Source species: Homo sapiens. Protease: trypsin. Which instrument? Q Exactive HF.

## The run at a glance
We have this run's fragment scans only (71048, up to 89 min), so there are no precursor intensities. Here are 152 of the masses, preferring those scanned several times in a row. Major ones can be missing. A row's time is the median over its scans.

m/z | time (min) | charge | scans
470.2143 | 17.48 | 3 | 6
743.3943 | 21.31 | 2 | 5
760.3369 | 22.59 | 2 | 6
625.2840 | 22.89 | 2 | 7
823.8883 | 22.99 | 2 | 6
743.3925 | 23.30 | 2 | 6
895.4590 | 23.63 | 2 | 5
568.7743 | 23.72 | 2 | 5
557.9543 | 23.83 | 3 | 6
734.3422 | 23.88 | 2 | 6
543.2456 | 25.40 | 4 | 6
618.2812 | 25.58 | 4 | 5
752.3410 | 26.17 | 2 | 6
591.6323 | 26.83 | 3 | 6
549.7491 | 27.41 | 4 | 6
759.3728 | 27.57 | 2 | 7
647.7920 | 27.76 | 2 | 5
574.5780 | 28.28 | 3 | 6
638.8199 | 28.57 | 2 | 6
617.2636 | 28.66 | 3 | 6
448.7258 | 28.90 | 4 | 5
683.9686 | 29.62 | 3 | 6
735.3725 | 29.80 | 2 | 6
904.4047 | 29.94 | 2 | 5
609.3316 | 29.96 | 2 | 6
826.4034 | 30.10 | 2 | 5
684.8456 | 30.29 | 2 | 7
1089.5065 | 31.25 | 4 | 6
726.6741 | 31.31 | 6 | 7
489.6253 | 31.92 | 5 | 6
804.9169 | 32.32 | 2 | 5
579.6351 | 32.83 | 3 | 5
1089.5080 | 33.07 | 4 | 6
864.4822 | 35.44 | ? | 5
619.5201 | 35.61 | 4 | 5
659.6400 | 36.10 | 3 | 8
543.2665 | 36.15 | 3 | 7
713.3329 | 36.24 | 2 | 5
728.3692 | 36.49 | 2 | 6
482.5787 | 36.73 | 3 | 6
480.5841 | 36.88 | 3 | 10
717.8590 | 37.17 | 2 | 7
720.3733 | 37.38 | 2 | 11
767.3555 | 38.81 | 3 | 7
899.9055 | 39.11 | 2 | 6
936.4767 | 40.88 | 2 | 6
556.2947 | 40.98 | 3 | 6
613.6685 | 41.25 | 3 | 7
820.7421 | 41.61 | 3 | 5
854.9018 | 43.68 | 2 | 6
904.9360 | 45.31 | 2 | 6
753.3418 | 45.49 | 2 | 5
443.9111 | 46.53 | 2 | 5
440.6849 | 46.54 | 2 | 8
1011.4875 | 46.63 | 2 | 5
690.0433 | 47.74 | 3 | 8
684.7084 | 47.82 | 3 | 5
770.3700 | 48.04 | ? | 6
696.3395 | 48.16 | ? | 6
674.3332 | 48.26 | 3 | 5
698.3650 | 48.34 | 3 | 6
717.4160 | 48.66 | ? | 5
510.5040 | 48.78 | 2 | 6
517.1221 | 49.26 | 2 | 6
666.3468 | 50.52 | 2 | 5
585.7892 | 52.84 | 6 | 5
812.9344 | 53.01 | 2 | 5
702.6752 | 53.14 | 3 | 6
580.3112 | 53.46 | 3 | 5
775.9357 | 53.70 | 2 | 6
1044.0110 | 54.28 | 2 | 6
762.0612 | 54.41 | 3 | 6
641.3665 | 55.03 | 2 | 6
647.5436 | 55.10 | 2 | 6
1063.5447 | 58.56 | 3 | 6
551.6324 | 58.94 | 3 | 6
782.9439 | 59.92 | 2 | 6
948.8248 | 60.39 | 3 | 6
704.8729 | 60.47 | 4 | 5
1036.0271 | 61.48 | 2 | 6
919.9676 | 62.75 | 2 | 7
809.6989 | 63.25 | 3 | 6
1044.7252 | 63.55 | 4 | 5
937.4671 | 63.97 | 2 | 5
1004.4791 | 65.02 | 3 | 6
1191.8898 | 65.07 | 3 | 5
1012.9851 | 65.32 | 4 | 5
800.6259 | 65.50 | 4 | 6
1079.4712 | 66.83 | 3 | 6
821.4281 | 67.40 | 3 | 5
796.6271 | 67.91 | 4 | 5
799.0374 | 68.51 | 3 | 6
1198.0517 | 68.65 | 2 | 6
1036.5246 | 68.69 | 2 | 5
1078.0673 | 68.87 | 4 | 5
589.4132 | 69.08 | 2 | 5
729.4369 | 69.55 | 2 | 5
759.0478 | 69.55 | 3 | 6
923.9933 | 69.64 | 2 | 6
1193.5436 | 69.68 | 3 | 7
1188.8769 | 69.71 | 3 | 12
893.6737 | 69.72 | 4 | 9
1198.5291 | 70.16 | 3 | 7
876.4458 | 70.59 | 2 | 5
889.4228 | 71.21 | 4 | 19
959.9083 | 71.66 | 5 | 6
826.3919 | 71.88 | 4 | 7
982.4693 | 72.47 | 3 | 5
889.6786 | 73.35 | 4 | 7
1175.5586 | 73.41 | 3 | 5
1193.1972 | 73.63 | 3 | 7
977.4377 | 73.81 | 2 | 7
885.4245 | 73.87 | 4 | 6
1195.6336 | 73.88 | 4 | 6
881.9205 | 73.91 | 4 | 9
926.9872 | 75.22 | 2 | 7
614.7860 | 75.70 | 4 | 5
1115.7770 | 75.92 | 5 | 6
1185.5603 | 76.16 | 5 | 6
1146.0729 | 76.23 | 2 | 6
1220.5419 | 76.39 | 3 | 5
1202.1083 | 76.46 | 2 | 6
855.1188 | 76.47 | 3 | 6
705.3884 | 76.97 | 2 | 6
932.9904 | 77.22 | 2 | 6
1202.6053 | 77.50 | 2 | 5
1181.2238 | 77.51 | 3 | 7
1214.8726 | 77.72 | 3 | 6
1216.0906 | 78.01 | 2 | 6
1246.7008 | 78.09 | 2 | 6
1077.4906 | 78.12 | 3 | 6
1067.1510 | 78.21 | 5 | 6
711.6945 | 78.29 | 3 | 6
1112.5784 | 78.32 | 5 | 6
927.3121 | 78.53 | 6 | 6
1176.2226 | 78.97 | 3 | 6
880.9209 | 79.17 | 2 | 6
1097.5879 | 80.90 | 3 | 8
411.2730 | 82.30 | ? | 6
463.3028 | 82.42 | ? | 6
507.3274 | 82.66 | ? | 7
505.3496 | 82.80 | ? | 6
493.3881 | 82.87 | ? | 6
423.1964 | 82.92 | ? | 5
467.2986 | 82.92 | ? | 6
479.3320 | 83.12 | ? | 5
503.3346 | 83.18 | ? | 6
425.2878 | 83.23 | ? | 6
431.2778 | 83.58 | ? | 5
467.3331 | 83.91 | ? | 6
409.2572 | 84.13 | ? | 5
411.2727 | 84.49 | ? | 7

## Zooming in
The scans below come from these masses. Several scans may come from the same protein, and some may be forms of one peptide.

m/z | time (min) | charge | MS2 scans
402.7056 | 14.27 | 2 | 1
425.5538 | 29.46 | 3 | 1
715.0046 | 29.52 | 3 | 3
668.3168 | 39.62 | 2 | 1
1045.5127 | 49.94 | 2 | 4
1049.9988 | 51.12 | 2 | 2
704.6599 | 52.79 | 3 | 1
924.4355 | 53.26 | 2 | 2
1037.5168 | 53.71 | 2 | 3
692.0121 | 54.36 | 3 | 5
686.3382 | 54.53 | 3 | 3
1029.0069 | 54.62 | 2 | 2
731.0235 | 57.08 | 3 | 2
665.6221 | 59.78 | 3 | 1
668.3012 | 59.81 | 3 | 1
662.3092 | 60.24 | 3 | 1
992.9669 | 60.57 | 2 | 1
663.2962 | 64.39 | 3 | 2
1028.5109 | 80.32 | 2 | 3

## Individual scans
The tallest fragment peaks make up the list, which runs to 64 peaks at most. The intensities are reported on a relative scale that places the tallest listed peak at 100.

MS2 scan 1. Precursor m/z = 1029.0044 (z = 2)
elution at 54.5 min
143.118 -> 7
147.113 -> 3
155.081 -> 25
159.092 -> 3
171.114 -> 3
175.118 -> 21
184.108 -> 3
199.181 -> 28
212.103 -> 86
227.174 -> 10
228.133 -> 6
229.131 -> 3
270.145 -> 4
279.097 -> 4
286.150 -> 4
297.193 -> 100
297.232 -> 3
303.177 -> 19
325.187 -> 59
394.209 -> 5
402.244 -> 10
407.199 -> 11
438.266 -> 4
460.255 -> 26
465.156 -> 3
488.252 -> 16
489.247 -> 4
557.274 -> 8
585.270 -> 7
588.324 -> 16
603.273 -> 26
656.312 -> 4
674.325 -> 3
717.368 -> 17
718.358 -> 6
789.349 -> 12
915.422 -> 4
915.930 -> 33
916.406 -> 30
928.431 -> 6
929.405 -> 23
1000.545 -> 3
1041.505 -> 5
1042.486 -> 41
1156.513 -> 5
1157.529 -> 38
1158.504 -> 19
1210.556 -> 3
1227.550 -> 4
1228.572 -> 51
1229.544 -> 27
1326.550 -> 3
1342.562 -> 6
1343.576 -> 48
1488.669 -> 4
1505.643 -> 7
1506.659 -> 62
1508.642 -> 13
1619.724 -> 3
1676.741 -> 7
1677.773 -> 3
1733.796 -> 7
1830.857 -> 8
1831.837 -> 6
Fragment ions: 143.118 is int(GI-28); 155.081 is int(PG); 159.092 is W immonium; 171.114 is int(GI); 175.118 is y1; 199.181 is a2; 212.103 is int(PGG); 227.174 is b2; 228.133 is int(VQ); 279.097 is int(YD); 286.150 is y2-17; 303.177 is y2; 325.187 is int(IPGG); 402.244 is y3; 438.266 is b5; 488.252 is int(PGGIY); 588.324 is y4; 603.273 is int(PGGIYD); 717.368 is y5; 915.930 is y16^2; 929.405 is y7; 1042.486 is y8; 1157.529 is y9; 1210.556 is y10-18; 1228.572 is y10; 1326.550 is y11-17; 1343.576 is y11; 1488.669 is y12-18; 1506.659 is y12; 1619.724 is y13; 1676.741 is y14; 1733.796 is y15; 1830.857 is y16
Proposed peptide: IIPGGIYDADLN(-nh3)DEWVQR - leaning
Source protein: Cystatin-S (CST4, P01036), if the peptide is right

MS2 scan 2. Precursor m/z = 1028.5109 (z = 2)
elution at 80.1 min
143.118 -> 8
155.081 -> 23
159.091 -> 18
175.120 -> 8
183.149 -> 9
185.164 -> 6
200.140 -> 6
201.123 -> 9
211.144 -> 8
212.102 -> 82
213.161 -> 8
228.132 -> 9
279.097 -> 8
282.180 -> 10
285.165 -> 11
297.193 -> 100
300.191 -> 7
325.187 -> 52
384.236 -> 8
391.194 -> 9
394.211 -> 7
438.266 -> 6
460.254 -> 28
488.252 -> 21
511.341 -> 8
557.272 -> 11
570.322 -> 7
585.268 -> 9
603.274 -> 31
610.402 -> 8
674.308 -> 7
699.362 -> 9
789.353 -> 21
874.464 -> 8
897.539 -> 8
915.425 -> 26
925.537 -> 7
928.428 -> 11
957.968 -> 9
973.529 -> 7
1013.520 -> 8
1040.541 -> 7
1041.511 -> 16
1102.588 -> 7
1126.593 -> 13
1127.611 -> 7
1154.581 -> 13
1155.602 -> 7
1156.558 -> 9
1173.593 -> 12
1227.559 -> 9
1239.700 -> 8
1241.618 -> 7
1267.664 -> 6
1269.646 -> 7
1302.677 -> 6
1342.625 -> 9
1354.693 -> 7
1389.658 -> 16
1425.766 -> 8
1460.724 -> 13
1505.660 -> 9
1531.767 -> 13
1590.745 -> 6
Fragment ions: none made
Proposed peptide: none found

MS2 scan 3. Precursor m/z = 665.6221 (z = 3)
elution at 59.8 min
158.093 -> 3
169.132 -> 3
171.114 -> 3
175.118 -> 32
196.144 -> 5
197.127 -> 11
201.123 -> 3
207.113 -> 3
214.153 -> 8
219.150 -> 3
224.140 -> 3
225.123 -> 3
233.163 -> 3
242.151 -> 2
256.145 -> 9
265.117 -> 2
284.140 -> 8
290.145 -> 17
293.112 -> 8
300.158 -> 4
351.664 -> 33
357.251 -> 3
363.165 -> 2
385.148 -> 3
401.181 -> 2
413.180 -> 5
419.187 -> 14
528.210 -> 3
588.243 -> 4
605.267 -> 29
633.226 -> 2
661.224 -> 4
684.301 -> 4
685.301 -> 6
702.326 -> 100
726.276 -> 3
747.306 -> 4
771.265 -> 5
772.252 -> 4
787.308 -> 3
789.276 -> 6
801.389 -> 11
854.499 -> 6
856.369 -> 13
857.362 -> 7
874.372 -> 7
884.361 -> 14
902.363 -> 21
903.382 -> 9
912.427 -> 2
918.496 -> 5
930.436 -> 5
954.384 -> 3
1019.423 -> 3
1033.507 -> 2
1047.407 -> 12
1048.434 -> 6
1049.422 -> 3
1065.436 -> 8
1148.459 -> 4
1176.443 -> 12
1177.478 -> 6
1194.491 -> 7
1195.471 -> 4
Fragment ions: 158.093 is y1-17; 169.132 is int(VP-28); 175.118 is y1; 197.127 is int(VP); 214.153 is a2; 224.140 is b2-18; 225.123 is b2-17; 242.151 is b2; 256.145 is int(PW-28); 265.117 is int(YE-28); 284.140 is int(PW); 290.145 is y2; 293.112 is int(YE); 351.664 is y5^2; 385.148 is b3-17; 401.181 is y3-18; 413.180 is int(PWE); 419.187 is y3; 528.210 is int(PWED); 588.243 is y4-17; 605.267 is y4; 684.301 is y5-18; 685.301 is y5-17; 702.326 is y5; 771.265 is b6-18; 772.252 is b6-17; 789.276 is b6; 801.389 is y6; 874.372 is a7; 884.361 is b7-18; 902.363 is b7; 912.427 is y7-18; 930.436 is y7; 1047.407 is b8-18; 1065.436 is b8; 1176.443 is b9-18; 1194.491 is b9
Proposed peptide: QLC(cam)SFEIYEVPWEDR plus an aluminium ion in place of three protons (+23.958 Da), site not determined - fairly confident
Source protein: Cystatin-S (CST4, P01036)

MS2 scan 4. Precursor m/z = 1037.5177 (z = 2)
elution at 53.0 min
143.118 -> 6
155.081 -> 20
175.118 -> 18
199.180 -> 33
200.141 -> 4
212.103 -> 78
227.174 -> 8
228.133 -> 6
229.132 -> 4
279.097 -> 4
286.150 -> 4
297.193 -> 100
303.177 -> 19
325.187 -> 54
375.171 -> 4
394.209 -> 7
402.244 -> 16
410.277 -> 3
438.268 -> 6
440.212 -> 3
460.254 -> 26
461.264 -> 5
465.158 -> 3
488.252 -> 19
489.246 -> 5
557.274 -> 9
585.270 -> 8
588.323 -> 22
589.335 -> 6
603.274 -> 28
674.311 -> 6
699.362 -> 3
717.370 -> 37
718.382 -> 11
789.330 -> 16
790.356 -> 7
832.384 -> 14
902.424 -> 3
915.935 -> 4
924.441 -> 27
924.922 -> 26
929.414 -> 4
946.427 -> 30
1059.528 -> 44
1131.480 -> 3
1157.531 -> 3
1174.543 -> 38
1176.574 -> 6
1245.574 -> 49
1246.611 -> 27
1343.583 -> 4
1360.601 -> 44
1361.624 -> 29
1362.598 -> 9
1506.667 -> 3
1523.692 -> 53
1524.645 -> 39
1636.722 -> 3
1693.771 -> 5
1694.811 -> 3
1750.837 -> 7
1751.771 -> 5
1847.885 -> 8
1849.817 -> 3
Fragment ions: 155.081 is int(PG); 175.118 is y1; 199.180 is a2; 212.103 is int(PGG); 227.174 is b2; 228.133 is int(LN); 279.097 is int(YD); 286.150 is y2-17; 303.177 is y2; 325.187 is int(IPGG); 402.244 is y3; 410.277 is a5; 438.268 is b5; 465.158 is int(YDAD); 488.252 is int(PGGIY); 588.323 is y4; 603.274 is int(PGGIYD); 699.362 is y5-18; 717.370 is y5; 832.384 is y6; 915.935 is y16-17^2; 924.441 is y16^2; 929.414 is y7-17; 946.427 is y7; 1059.528 is y8; 1157.531 is y9-17; 1174.543 is y9; 1245.574 is y10; 1343.583 is y11-17; 1360.601 is y11; 1506.667 is y12-17; 1523.692 is y12; 1693.771 is y14; 1750.837 is y15; 1847.885 is y16
Proposed peptide: IIPGGIYDADLNDEWVQR - confident
Source protein: Cystatin-S (CST4, P01036)

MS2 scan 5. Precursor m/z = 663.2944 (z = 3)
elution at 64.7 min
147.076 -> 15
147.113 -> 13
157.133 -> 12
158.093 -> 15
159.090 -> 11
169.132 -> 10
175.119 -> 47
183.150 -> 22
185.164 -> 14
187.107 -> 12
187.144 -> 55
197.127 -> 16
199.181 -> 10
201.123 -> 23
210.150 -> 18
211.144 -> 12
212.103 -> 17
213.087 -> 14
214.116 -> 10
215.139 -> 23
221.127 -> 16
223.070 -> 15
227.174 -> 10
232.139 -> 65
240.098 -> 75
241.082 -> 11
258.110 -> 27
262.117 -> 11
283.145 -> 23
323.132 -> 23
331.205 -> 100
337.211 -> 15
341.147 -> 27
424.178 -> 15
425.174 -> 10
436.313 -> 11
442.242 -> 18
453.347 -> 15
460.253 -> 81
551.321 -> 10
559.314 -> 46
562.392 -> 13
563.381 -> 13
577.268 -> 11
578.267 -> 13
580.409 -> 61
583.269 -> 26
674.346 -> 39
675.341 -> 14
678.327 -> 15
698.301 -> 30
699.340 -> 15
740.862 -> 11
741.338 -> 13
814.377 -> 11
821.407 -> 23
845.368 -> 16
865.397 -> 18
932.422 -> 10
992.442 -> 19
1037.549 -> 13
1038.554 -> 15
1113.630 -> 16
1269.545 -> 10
Fragment ions: 158.093 is y1-17; 175.119 is y1; 214.116 is int(VN); 232.139 is y2; 240.098 is b2-18; 241.082 is b2-17; 258.110 is b2; 262.117 is int(FGG); 331.205 is y3; 341.147 is b3-18; 442.242 is y4-18; 460.253 is y4; 559.314 is y5; 578.267 is y9^2; 698.301 is y6; 845.368 is y7; 992.442 is y8; 1269.545 is y10
Proposed peptide: EQTFGGVNYFFDVEVGR + an aluminium ion in place of three protons (+23.958 Da) (site open) - fairly confident
Source protein: Cystatin-S (CST4, P01036)

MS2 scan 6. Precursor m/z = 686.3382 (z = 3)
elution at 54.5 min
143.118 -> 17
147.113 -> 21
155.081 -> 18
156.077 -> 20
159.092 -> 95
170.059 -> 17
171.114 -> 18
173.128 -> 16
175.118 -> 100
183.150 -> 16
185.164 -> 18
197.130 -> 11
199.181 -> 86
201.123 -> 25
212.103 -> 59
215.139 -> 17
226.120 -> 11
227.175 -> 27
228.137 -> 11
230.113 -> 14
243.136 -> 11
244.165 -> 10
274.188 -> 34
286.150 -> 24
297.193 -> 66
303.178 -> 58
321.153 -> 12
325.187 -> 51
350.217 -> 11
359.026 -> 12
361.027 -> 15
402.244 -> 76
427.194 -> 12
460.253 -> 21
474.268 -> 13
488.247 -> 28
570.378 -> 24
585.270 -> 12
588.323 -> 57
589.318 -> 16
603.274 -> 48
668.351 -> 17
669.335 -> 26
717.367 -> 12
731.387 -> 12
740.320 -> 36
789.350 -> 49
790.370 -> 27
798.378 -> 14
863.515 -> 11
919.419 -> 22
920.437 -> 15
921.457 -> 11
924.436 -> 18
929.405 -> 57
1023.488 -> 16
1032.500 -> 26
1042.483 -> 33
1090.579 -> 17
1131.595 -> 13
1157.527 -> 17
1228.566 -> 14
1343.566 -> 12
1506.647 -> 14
Relative to scan 4, the neutral mass is about 17.03 Da lighter. Shared peaks include that scan's b2, y1, y2, y3, y4 and y5. Moved by the same mass: scan 4's y7 to 929.405, y8 to 1042.483, y9 to 1157.527, y10 to 1228.566, y11 to 1343.566.
Fragment ions: 159.092 is W immonium; 175.118 is y1; 199.181 is a2; 212.103 is int(PGG); 227.175 is b2; 286.150 is y2-17; 303.178 is y2; 325.187 is int(IPGG); 402.244 is y3; 488.247 is int(PGGIY); 588.323 is y4; 603.274 is int(PGGIYD); 717.367 is y5; 929.405 is y7; 1042.483 is y8; 1157.527 is y9; 1228.566 is y10; 1343.566 is y11; 1506.647 is y12
Proposed peptide: IIPGGIYDADLN(-nh3)DEWVQR - leaning
Source protein: Cystatin-S (CST4, P01036), if the peptide is right

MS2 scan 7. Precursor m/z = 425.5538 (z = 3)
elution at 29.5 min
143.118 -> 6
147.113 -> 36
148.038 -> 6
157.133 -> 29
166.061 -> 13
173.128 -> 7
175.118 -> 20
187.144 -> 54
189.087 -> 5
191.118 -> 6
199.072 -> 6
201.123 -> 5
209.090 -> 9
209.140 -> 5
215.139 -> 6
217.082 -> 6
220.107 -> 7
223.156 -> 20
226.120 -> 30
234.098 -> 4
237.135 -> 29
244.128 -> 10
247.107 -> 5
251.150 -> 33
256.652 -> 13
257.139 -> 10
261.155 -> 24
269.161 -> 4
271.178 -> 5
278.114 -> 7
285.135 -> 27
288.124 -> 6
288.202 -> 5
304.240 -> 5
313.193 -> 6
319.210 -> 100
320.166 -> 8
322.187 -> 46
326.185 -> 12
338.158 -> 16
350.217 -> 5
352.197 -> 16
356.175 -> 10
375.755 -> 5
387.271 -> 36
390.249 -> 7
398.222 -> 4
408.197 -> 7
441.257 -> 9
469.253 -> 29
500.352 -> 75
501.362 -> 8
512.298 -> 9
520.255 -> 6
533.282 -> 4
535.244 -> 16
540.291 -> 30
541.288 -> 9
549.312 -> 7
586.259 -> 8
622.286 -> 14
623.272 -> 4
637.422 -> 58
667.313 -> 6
Fragment ions: 147.113 is y1; 157.133 is a2; 244.128 is y2-17; 261.155 is y2; 322.187 is b3; 441.257 is a4; 469.253 is b4; 512.298 is a5; 535.244 is y4; 540.291 is b5; 622.286 is y5
Proposed peptide: ALHFAISE(-h2o)YNK - tentative or ALHFAIS(-h2o)EYNK - doubtful
The fragments leave the site open.
Source protein: Cystatin-S (CST4, P01036) (or a close relative)

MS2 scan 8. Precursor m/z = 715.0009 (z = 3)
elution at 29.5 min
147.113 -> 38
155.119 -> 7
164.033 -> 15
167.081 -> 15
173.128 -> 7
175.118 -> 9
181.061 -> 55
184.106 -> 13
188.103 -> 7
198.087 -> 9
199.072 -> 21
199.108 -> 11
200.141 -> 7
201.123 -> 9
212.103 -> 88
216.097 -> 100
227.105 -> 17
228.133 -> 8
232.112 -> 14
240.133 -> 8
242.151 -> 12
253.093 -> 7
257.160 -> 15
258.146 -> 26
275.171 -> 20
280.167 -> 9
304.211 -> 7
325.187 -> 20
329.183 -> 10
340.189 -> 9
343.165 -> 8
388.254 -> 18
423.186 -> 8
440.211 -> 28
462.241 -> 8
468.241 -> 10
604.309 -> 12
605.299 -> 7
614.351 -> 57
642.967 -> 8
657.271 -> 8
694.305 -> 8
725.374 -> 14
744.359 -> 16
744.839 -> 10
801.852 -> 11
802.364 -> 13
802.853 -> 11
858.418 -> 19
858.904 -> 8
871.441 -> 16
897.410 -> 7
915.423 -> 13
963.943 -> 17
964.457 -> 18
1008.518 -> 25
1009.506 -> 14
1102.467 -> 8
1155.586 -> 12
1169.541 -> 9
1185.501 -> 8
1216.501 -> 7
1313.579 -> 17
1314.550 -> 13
Fragment ions: 147.113 is y1; 184.106 is int(PN-28); 188.103 is a2; 198.087 is b2-18; 199.072 is b2-17; 200.141 is int(NL-28); 212.103 is int(PN); 216.097 is b2; 228.133 is int(NL); 242.151 is int(LQ); 257.160 is y2-18; 258.146 is y2-17; 275.171 is y2; 325.187 is int(PNL); 340.189 is int(PEL); 388.254 is y3; 440.211 is int(PNLD); 605.299 is y10-17^2; 614.351 is y5; 642.967 is y16^3; 725.374 is y6-17; 744.359 is y12^2; 801.852 is y13^2; 858.418 is y14^2; 871.441 is y7; 915.423 is y15^2; 963.943 is y16^2; 1008.518 is y8; 1155.586 is y9
Proposed peptide: SQPNLDTC(cam)AFHEQPELQK as its M+1 isotope - fairly confident
Source protein: Cystatin-S (CST4, P01036) (or a close relative)

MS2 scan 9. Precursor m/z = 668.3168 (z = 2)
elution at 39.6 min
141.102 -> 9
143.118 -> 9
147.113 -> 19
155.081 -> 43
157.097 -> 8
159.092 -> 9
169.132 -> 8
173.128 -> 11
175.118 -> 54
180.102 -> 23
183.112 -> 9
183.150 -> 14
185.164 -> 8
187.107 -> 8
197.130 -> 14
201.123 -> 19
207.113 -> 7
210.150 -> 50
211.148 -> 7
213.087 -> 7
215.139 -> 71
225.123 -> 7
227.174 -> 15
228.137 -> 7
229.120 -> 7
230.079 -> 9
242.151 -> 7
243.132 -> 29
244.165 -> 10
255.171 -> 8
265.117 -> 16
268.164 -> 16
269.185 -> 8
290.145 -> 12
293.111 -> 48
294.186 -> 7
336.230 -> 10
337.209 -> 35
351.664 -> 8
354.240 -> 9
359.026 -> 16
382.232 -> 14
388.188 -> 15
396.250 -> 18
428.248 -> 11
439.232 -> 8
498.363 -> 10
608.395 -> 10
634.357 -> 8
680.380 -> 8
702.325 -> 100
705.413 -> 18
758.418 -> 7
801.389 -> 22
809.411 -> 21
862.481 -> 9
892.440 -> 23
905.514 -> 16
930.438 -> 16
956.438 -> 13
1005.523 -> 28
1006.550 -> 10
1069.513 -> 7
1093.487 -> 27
Relative to scan 3, this peptide measures about 659.23 Da lighter. The peaks in common include that scan's y1, y2, y5, y5^2, y6 and y7. Shifted by that mass: that scan's b7 to 243.132 (b2 here).
Fragment ions: 159.092 is W immonium; 175.118 is y1; 215.139 is a2; 225.123 is b2-18; 243.132 is b2; 290.145 is y2; 351.664 is y5^2; 388.188 is b3-18; 702.325 is y5; 801.389 is y6; 930.438 is y7; 1093.487 is y8
Proposed peptide: EIYEVPWEDR - confident
Source protein: Cystatin-S (CST4, P01036)

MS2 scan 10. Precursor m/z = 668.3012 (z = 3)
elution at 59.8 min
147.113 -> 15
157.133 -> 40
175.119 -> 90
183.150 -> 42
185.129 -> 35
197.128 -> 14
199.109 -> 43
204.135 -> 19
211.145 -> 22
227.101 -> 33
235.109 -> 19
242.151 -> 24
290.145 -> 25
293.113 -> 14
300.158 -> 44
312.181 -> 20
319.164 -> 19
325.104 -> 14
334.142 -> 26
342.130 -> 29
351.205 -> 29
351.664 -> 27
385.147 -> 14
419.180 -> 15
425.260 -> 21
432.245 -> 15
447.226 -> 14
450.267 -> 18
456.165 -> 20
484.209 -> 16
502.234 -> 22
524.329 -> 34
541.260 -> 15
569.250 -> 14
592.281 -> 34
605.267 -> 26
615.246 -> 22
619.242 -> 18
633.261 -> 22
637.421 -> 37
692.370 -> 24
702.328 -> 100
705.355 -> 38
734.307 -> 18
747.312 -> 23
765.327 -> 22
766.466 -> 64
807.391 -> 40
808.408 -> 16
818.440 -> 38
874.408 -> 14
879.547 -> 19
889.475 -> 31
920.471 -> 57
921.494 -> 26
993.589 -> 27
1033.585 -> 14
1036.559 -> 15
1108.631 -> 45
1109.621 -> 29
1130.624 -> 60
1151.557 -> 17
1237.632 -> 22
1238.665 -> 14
Fragment ions: none made
Proposed peptide: none found

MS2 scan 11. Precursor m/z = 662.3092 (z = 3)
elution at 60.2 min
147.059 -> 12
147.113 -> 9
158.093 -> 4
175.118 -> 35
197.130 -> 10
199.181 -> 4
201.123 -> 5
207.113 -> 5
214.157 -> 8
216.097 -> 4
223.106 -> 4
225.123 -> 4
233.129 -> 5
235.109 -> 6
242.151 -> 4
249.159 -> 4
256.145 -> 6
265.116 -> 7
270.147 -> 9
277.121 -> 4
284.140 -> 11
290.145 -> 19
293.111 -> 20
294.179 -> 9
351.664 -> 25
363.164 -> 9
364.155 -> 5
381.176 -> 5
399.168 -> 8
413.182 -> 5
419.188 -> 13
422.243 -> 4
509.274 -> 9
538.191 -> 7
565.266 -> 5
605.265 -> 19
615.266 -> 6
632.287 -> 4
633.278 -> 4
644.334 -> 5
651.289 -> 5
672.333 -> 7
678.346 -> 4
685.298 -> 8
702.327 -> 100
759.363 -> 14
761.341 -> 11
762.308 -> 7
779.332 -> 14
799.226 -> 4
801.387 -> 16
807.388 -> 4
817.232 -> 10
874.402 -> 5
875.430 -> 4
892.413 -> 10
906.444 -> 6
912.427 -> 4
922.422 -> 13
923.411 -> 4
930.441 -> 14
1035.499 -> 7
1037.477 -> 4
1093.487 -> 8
Against scan 3, the neutral mass is about 9.94 Da lighter. The peaks in common include that scan's y1, y2, y3, y4, y5, y5^2, y6 and y7. Moved by the same mass: scan 3's b6 to 779.332, b7 to 892.413.
Fragment ions: 158.093 is y1-17; 175.118 is y1; 197.130 is int(VP); 207.113 is int(SF-28); 214.157 is a2; 225.123 is b2-17; 235.109 is int(SF); 242.151 is b2; 256.145 is int(PW-28); 265.116 is int(YE-28); 284.140 is int(PW); 290.145 is y2; 293.111 is int(YE); 351.664 is y5^2; 399.168 is b3-17; 413.182 is int(PWE); 419.188 is y3; 605.265 is y4; 632.287 is b5-18; 633.278 is b5-17; 685.298 is y5-17; 702.327 is y5; 761.341 is b6-18; 762.308 is b6-17; 779.332 is b6; 801.387 is y6; 874.402 is b7-18; 892.413 is b7; 912.427 is y7-18; 930.441 is y7; 1037.477 is b8-18; 1093.487 is y8
Proposed peptide: QLC(pam)SFEIYEVPWEDR - leaning
Source protein: Cystatin-S (CST4, P01036), if the peptide is right

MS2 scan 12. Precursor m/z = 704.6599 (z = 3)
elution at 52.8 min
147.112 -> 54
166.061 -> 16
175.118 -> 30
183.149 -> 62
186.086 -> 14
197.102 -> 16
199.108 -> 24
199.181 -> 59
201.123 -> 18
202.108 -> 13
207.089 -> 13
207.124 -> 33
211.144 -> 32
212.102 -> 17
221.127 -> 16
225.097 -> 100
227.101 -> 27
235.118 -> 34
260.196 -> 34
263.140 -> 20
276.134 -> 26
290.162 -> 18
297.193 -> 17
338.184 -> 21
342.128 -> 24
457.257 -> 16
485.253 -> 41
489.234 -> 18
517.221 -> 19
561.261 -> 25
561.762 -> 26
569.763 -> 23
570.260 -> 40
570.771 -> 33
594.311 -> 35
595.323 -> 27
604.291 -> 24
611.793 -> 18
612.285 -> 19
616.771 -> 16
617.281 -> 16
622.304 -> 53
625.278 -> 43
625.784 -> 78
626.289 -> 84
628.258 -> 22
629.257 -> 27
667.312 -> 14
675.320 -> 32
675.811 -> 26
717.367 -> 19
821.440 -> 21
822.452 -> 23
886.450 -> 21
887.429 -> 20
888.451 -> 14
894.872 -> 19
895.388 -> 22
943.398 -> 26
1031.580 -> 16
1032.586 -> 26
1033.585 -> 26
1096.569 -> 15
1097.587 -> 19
Fragment ions: 175.118 is y1; 199.181 is a2; 717.367 is y5; 894.872 is y15^2; 943.398 is y16^2
Proposed peptide: IIPGGIYDADLNDEWVQR with a calcium ion in place of two protons (+37.947 Da); the site is not settled - doubtful
Source protein: Cystatin-S (CST4, P01036), if the peptide is right

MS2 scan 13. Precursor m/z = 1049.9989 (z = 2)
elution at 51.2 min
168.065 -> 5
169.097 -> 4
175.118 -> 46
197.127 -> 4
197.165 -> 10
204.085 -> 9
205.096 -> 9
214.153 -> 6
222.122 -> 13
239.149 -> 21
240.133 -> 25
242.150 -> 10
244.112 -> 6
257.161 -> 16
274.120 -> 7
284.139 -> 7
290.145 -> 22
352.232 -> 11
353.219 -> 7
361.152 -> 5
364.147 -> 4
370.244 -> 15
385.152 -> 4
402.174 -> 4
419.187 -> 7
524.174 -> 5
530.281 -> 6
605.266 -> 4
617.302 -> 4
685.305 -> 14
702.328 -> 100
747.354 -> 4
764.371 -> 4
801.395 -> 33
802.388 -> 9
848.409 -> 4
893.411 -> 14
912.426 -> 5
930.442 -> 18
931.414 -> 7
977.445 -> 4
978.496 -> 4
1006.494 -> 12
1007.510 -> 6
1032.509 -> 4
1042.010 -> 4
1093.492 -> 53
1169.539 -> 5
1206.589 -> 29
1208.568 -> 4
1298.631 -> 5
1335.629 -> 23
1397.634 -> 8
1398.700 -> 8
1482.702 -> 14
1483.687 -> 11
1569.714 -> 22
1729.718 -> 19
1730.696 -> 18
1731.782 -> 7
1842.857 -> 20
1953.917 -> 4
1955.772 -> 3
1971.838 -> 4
Against scan 9, the neutral mass is about 763.36 Da heavier. Shared peaks include scan 9's y1, y2, y5, y6, y7 and y8. Moved by the same mass: scan 9's b2 to 1006.494 (b8 here).
Fragment ions: 175.118 is y1; 197.127 is int(VP); 214.153 is int(QL-28); 239.149 is b2-18; 240.133 is b2-17; 242.150 is int(QL); 257.161 is b2; 274.120 is int(LC(cam)); 284.139 is int(PW); 290.145 is y2; 352.232 is b3-18; 353.219 is b3-17; 361.152 is int(LC(cam)S); 364.147 is int(SFE); 370.244 is b3; 419.187 is y3; 530.281 is b4; 605.266 is y4; 617.302 is b5; 685.305 is y5-17; 702.328 is y5; 747.354 is b6-17; 764.371 is b6; 801.395 is y6; 893.411 is b7; 912.426 is y7-18; 930.442 is y7; 977.445 is y15-17^2; 1006.494 is b8; 1093.492 is y8; 1206.589 is y9; 1298.631 is b10; 1335.629 is y10; 1482.702 is y11; 1569.714 is y12; 1729.718 is y13; 1842.857 is y14
Proposed peptide: KQLC(cam)SFEIYEVPWEDR - confident
Source protein: Cystatin-S (CST4, P01036)

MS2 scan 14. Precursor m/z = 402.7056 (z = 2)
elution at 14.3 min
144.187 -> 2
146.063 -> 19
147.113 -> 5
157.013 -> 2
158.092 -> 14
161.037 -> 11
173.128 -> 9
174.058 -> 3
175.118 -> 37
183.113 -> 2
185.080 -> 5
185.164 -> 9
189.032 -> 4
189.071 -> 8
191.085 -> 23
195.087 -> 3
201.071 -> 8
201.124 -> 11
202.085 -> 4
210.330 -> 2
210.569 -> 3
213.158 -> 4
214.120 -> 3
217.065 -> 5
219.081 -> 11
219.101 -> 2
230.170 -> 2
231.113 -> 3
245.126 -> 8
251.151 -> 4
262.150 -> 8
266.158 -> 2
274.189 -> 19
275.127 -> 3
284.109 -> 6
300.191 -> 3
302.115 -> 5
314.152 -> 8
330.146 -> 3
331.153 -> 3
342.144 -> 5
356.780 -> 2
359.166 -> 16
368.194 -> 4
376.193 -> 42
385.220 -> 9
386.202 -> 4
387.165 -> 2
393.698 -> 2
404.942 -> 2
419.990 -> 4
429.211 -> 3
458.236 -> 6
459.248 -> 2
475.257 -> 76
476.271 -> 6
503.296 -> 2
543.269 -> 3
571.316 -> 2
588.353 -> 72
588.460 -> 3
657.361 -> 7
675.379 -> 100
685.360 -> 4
Fragment ions: 158.092 is y1-17; 175.118 is y1; 183.113 is int(S(-h2o)L); 185.164 is int(LV-28); 189.071 is a2; 213.158 is int(LV); 214.120 is int(VN); 217.065 is b2; 245.126 is y2-17; 262.150 is y2; 330.146 is b3; 359.166 is y3-17; 376.193 is y3; 393.698 is precursor-18^2; 429.211 is b4; 458.236 is y4-17; 475.257 is y4; 543.269 is b5; 571.316 is y5-17; 588.353 is y5; 657.361 is y6
Proposed peptide: M(ox)S(-h2o)LVNSR - fairly confident
Source protein: Cystatin-S (CST4, P01036) (or a close relative)

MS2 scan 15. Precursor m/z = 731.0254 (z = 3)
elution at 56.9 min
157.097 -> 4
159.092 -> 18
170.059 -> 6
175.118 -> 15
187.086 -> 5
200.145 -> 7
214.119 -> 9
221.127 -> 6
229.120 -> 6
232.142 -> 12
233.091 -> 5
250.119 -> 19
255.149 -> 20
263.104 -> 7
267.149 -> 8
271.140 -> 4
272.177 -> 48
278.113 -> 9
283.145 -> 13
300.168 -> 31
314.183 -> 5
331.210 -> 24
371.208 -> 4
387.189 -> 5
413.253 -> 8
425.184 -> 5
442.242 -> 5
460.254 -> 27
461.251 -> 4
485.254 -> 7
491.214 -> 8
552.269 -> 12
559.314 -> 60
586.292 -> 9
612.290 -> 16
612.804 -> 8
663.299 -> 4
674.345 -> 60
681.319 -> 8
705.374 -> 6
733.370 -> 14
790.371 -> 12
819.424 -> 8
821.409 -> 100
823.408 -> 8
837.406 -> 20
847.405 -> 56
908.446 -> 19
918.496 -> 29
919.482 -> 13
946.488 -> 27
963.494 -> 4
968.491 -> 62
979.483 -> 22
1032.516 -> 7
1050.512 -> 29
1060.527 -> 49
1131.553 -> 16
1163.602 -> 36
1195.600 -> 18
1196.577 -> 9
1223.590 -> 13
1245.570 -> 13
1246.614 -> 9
Against scan 5, this peptide measures about 203.19 Da heavier. Recurring here: that scan's y1, y2, y3, y4 and y5.
Fragment ions: 157.097 is int(GV); 175.118 is y1; 214.119 is int(VN); 229.120 is int(VE); 232.142 is y2; 250.119 is int(NY-28); 263.104 is int(FD); 271.140 is int(GVN); 278.113 is int(NY); 314.183 is y3-17; 331.210 is y3; 387.189 is b7-17^2; 425.184 is int(NYF); 442.242 is y4-18; 460.254 is y4; 485.254 is b4; 491.214 is int(FDVE); 559.314 is y5; 586.292 is b5; 612.290 is b11^2; 674.345 is y6; 705.374 is a6; 733.370 is b6; 790.371 is b7; 821.409 is y7; 847.405 is b8; 946.488 is b9; 968.491 is y8; 1060.527 is b10; 1131.553 is y9; 1223.590 is b11; 1245.570 is y10
Proposed peptide: AREQTFGGVNYFFDVEVGR - confident
Source protein: Cystatin-S (CST4, P01036)
Another precursor seems to contribute: WLLAAAGVEFEEK [z=2] - 552.269 is y4; 837.406 is y7; 908.446 is y8; 979.483 is y9; 1050.512 is y10; 1163.602 is y11

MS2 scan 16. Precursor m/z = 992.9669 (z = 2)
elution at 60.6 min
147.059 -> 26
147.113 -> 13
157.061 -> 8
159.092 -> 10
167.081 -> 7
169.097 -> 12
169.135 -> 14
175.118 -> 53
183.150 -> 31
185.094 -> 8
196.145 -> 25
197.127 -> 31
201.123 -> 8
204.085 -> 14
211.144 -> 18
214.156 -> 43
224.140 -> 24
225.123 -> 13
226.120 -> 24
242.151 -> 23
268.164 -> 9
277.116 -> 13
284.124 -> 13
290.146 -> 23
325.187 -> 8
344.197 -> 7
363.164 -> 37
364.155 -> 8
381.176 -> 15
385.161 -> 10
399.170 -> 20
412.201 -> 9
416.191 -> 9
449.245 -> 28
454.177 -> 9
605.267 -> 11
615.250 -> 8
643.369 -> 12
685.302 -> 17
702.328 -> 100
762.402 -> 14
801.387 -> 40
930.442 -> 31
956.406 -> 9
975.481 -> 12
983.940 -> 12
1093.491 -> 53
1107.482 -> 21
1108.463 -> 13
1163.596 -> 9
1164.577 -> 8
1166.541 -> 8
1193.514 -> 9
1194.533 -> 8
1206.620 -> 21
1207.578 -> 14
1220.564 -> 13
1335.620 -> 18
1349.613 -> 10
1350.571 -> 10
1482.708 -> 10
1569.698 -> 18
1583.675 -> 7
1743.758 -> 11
Compared with scan 3, the neutral mass is about 9.93 Da lighter. Recurring here: that scan's b2, y1, y2, y4, y5, y6 and y7.
Fragment ions: 159.092 is W immonium; 169.135 is int(VP-28); 175.118 is y1; 197.127 is int(VP); 214.156 is a2; 224.140 is b2-18; 225.123 is b2-17; 242.151 is b2; 277.116 is int(FE); 290.146 is y2; 399.170 is b3-17; 416.191 is b3; 605.267 is y4; 685.302 is y5-17; 702.328 is y5; 801.387 is y6; 930.442 is y7; 983.940 is precursor-18^2; 1093.491 is y8; 1166.541 is b9-18; 1335.620 is y10; 1482.708 is y11; 1569.698 is y12; 1743.758 is y13
Proposed peptide: QLC(pam)SFEIYEVPWEDR - fairly confident
Source protein: Cystatin-S (CST4, P01036)

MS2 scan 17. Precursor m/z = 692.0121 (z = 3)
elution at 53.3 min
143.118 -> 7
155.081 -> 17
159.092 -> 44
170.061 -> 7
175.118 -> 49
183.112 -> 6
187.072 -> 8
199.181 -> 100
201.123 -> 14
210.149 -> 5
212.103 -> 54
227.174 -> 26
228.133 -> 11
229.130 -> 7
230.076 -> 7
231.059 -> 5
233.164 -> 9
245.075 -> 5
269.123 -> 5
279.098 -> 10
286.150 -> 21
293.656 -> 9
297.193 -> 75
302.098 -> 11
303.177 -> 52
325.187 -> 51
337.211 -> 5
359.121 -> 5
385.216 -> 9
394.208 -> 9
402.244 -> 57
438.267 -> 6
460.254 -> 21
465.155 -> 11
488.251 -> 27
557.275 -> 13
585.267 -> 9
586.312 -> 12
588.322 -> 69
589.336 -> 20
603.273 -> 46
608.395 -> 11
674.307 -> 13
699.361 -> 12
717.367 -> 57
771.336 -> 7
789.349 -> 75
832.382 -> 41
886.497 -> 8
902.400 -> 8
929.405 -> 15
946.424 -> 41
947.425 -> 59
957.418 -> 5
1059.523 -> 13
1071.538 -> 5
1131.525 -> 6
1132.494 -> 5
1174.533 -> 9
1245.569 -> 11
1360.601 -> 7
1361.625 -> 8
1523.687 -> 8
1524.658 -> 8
The same neutral mass as scan 4, in a different charge state and at about the same time. Shared peaks include that scan's y5, y6, y7, y8, y9, y10, y11 and y12.
Fragment ions: 155.081 is int(PG); 159.092 is W immonium; 175.118 is y1; 187.072 is int(DA); 199.181 is a2; 212.103 is int(PGG); 227.174 is b2; 228.133 is int(LN); 230.076 is int(ND); 245.075 is int(DE); 279.098 is int(YD); 286.150 is y2-17; 302.098 is int(DAD); 303.177 is y2; 325.187 is int(IPGG); 359.121 is int(NDE); 385.216 is y3-17; 402.244 is y3; 438.267 is b5; 465.155 is int(YDAD); 488.251 is int(PGGIY); 588.322 is y4; 603.273 is int(PGGIYD); 699.361 is y5-18; 717.367 is y5; 832.382 is y6; 929.405 is y7-17; 946.424 is y7; 1059.523 is y8; 1174.533 is y9; 1245.569 is y10; 1360.601 is y11; 1523.687 is y12
Proposed peptide: IIPGGIYDADLNDEWVQR - confident
Source protein: Cystatin-S (CST4, P01036)

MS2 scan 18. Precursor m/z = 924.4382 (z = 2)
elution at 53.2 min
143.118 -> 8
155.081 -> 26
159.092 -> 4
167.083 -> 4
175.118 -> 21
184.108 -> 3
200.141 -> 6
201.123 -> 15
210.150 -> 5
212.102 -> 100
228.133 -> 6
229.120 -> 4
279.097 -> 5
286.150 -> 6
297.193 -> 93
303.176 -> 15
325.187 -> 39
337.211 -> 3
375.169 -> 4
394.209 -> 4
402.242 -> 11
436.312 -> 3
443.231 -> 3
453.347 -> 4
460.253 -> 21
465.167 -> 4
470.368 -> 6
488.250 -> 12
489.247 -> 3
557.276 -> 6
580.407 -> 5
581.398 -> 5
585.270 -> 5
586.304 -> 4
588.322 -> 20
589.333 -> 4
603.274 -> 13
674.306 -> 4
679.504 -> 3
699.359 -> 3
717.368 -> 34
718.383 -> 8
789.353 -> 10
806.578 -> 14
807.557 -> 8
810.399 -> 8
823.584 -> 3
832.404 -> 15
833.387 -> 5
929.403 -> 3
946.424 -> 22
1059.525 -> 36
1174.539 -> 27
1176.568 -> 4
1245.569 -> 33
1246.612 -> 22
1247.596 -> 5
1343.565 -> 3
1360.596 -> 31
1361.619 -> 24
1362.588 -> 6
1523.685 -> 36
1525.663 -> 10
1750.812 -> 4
Against scan 17, the neutral mass is about 226.15 Da lighter. Shared peaks include scan 17's y4, y5, y7, y8, y9, y10, y11 and y12.
Fragment ions: 155.081 is b2; 159.092 is W immonium; 175.118 is y1; 184.108 is a3; 201.123 is int(DL-28); 212.102 is b3; 228.133 is int(LN); 229.120 is int(DL); 279.097 is int(YD); 286.150 is y2-17; 297.193 is a4; 303.176 is y2; 325.187 is b4; 402.242 is y3; 460.253 is a5; 488.250 is b5; 585.270 is b6-18; 588.322 is y4; 603.274 is b6; 674.306 is b7; 699.359 is y5-18; 717.368 is y5; 789.353 is b8; 832.404 is y6; 929.403 is y7-17; 946.424 is y7; 1059.525 is y8; 1174.539 is y9; 1245.569 is y10; 1343.565 is y11-17; 1360.596 is y11; 1523.685 is y12; 1750.812 is y15
Proposed peptide: PGGIYDADLNDEWVQR - confident
Source protein: Cystatin-S (CST4, P01036)

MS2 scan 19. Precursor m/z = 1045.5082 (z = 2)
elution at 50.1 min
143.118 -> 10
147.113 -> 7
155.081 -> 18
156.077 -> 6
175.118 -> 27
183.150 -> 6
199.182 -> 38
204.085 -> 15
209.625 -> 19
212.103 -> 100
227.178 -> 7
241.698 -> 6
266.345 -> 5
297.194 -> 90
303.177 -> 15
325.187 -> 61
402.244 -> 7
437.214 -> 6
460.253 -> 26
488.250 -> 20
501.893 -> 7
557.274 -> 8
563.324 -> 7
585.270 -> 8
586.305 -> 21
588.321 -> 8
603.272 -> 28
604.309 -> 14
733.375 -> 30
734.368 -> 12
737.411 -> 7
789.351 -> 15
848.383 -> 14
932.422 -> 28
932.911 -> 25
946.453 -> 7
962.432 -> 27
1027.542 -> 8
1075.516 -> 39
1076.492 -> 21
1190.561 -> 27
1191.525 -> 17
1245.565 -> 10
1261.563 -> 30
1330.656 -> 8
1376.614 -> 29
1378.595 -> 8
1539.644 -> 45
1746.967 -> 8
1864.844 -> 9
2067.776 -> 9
Compared with scan 4, this peptide measures about 15.98 Da heavier. Recurring here: scan 4's b2, y1, y2 and y3. Moved by the same mass: scan 4's y4 to 604.309, y6 to 848.383, y8 to 1075.516, y10 to 1261.563, y12 to 1539.644.
Fragment ions: 175.118 is y1; 199.182 is a2; 212.103 is int(PGG); 227.178 is b2; 303.177 is y2; 325.187 is int(IPGG); 402.244 is y3; 488.250 is int(PGGIY); 586.305 is y4-18; 603.272 is int(PGGIYD); 604.309 is y4; 733.375 is y5; 848.383 is y6; 932.422 is y16^2; 962.432 is y7; 1075.516 is y8; 1190.561 is y9; 1261.563 is y10; 1376.614 is y11; 1539.644 is y12
Proposed peptide: IIPGGIYDADLNDEW(ox)VQR - leaning
Source protein: Cystatin-S (CST4, P01036), if the peptide is right

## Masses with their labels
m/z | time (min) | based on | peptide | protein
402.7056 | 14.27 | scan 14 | M(ox)S(-h2o)LVNSR | CST4 (or a close relative)
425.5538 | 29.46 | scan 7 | ALHFAISE(-h2o)YNK (site uncertain) | CST4 (or a close relative)
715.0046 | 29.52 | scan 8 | SQPNLDTC(cam)AFHEQPELQK as its M+1 isotope | CST4 (or a close relative)
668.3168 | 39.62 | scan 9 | EIYEVPWEDR | CST4
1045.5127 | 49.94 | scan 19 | IIPGGIYDADLNDEW(ox)VQR (uncertain) | CST4, if the peptide is right
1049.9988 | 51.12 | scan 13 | KQLC(cam)SFEIYEVPWEDR | CST4
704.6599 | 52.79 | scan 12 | IIPGGIYDADLNDEWVQR plus a calcium ion in place of two protons (+37.947 Da), site not determined (only a guess) | CST4, if the peptide is right
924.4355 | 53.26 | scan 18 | PGGIYDADLNDEWVQR | CST4
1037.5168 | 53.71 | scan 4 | IIPGGIYDADLNDEWVQR | CST4
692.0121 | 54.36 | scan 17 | IIPGGIYDADLNDEWVQR | CST4
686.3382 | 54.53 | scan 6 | IIPGGIYDADLN(-nh3)DEWVQR (uncertain) | CST4, if the peptide is right
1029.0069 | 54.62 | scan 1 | IIPGGIYDADLN(-nh3)DEWVQR (uncertain) | CST4, if the peptide is right
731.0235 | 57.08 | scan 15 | AREQTFGGVNYFFDVEVGR | CST4
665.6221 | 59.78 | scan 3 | QLC(cam)SFEIYEVPWEDR + an aluminium ion in place of three protons (+23.958 Da) (site open) | CST4
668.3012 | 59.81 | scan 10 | unlabelled | -
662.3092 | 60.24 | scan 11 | QLC(pam)SFEIYEVPWEDR (uncertain) | CST4, if the peptide is right
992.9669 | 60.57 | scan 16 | QLC(pam)SFEIYEVPWEDR | CST4
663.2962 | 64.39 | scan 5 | EQTFGGVNYFFDVEVGR + an aluminium ion in place of three protons (+23.958 Da) (site open) | CST4
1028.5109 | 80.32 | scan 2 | unlabelled | -

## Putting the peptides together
- Scans 3, 4, 5, 7, 8, 9, 13, 14, 15, 16, 17 and 18: 10 peptides of Cystatin-S (CST4, P01036). These scans cover residues 29-57, 73-91 and 97-137 of its 141 residues. 3 of the peptides could also come from a close relative. Scans 1, 6, 11, 12 and 19 may belong here too.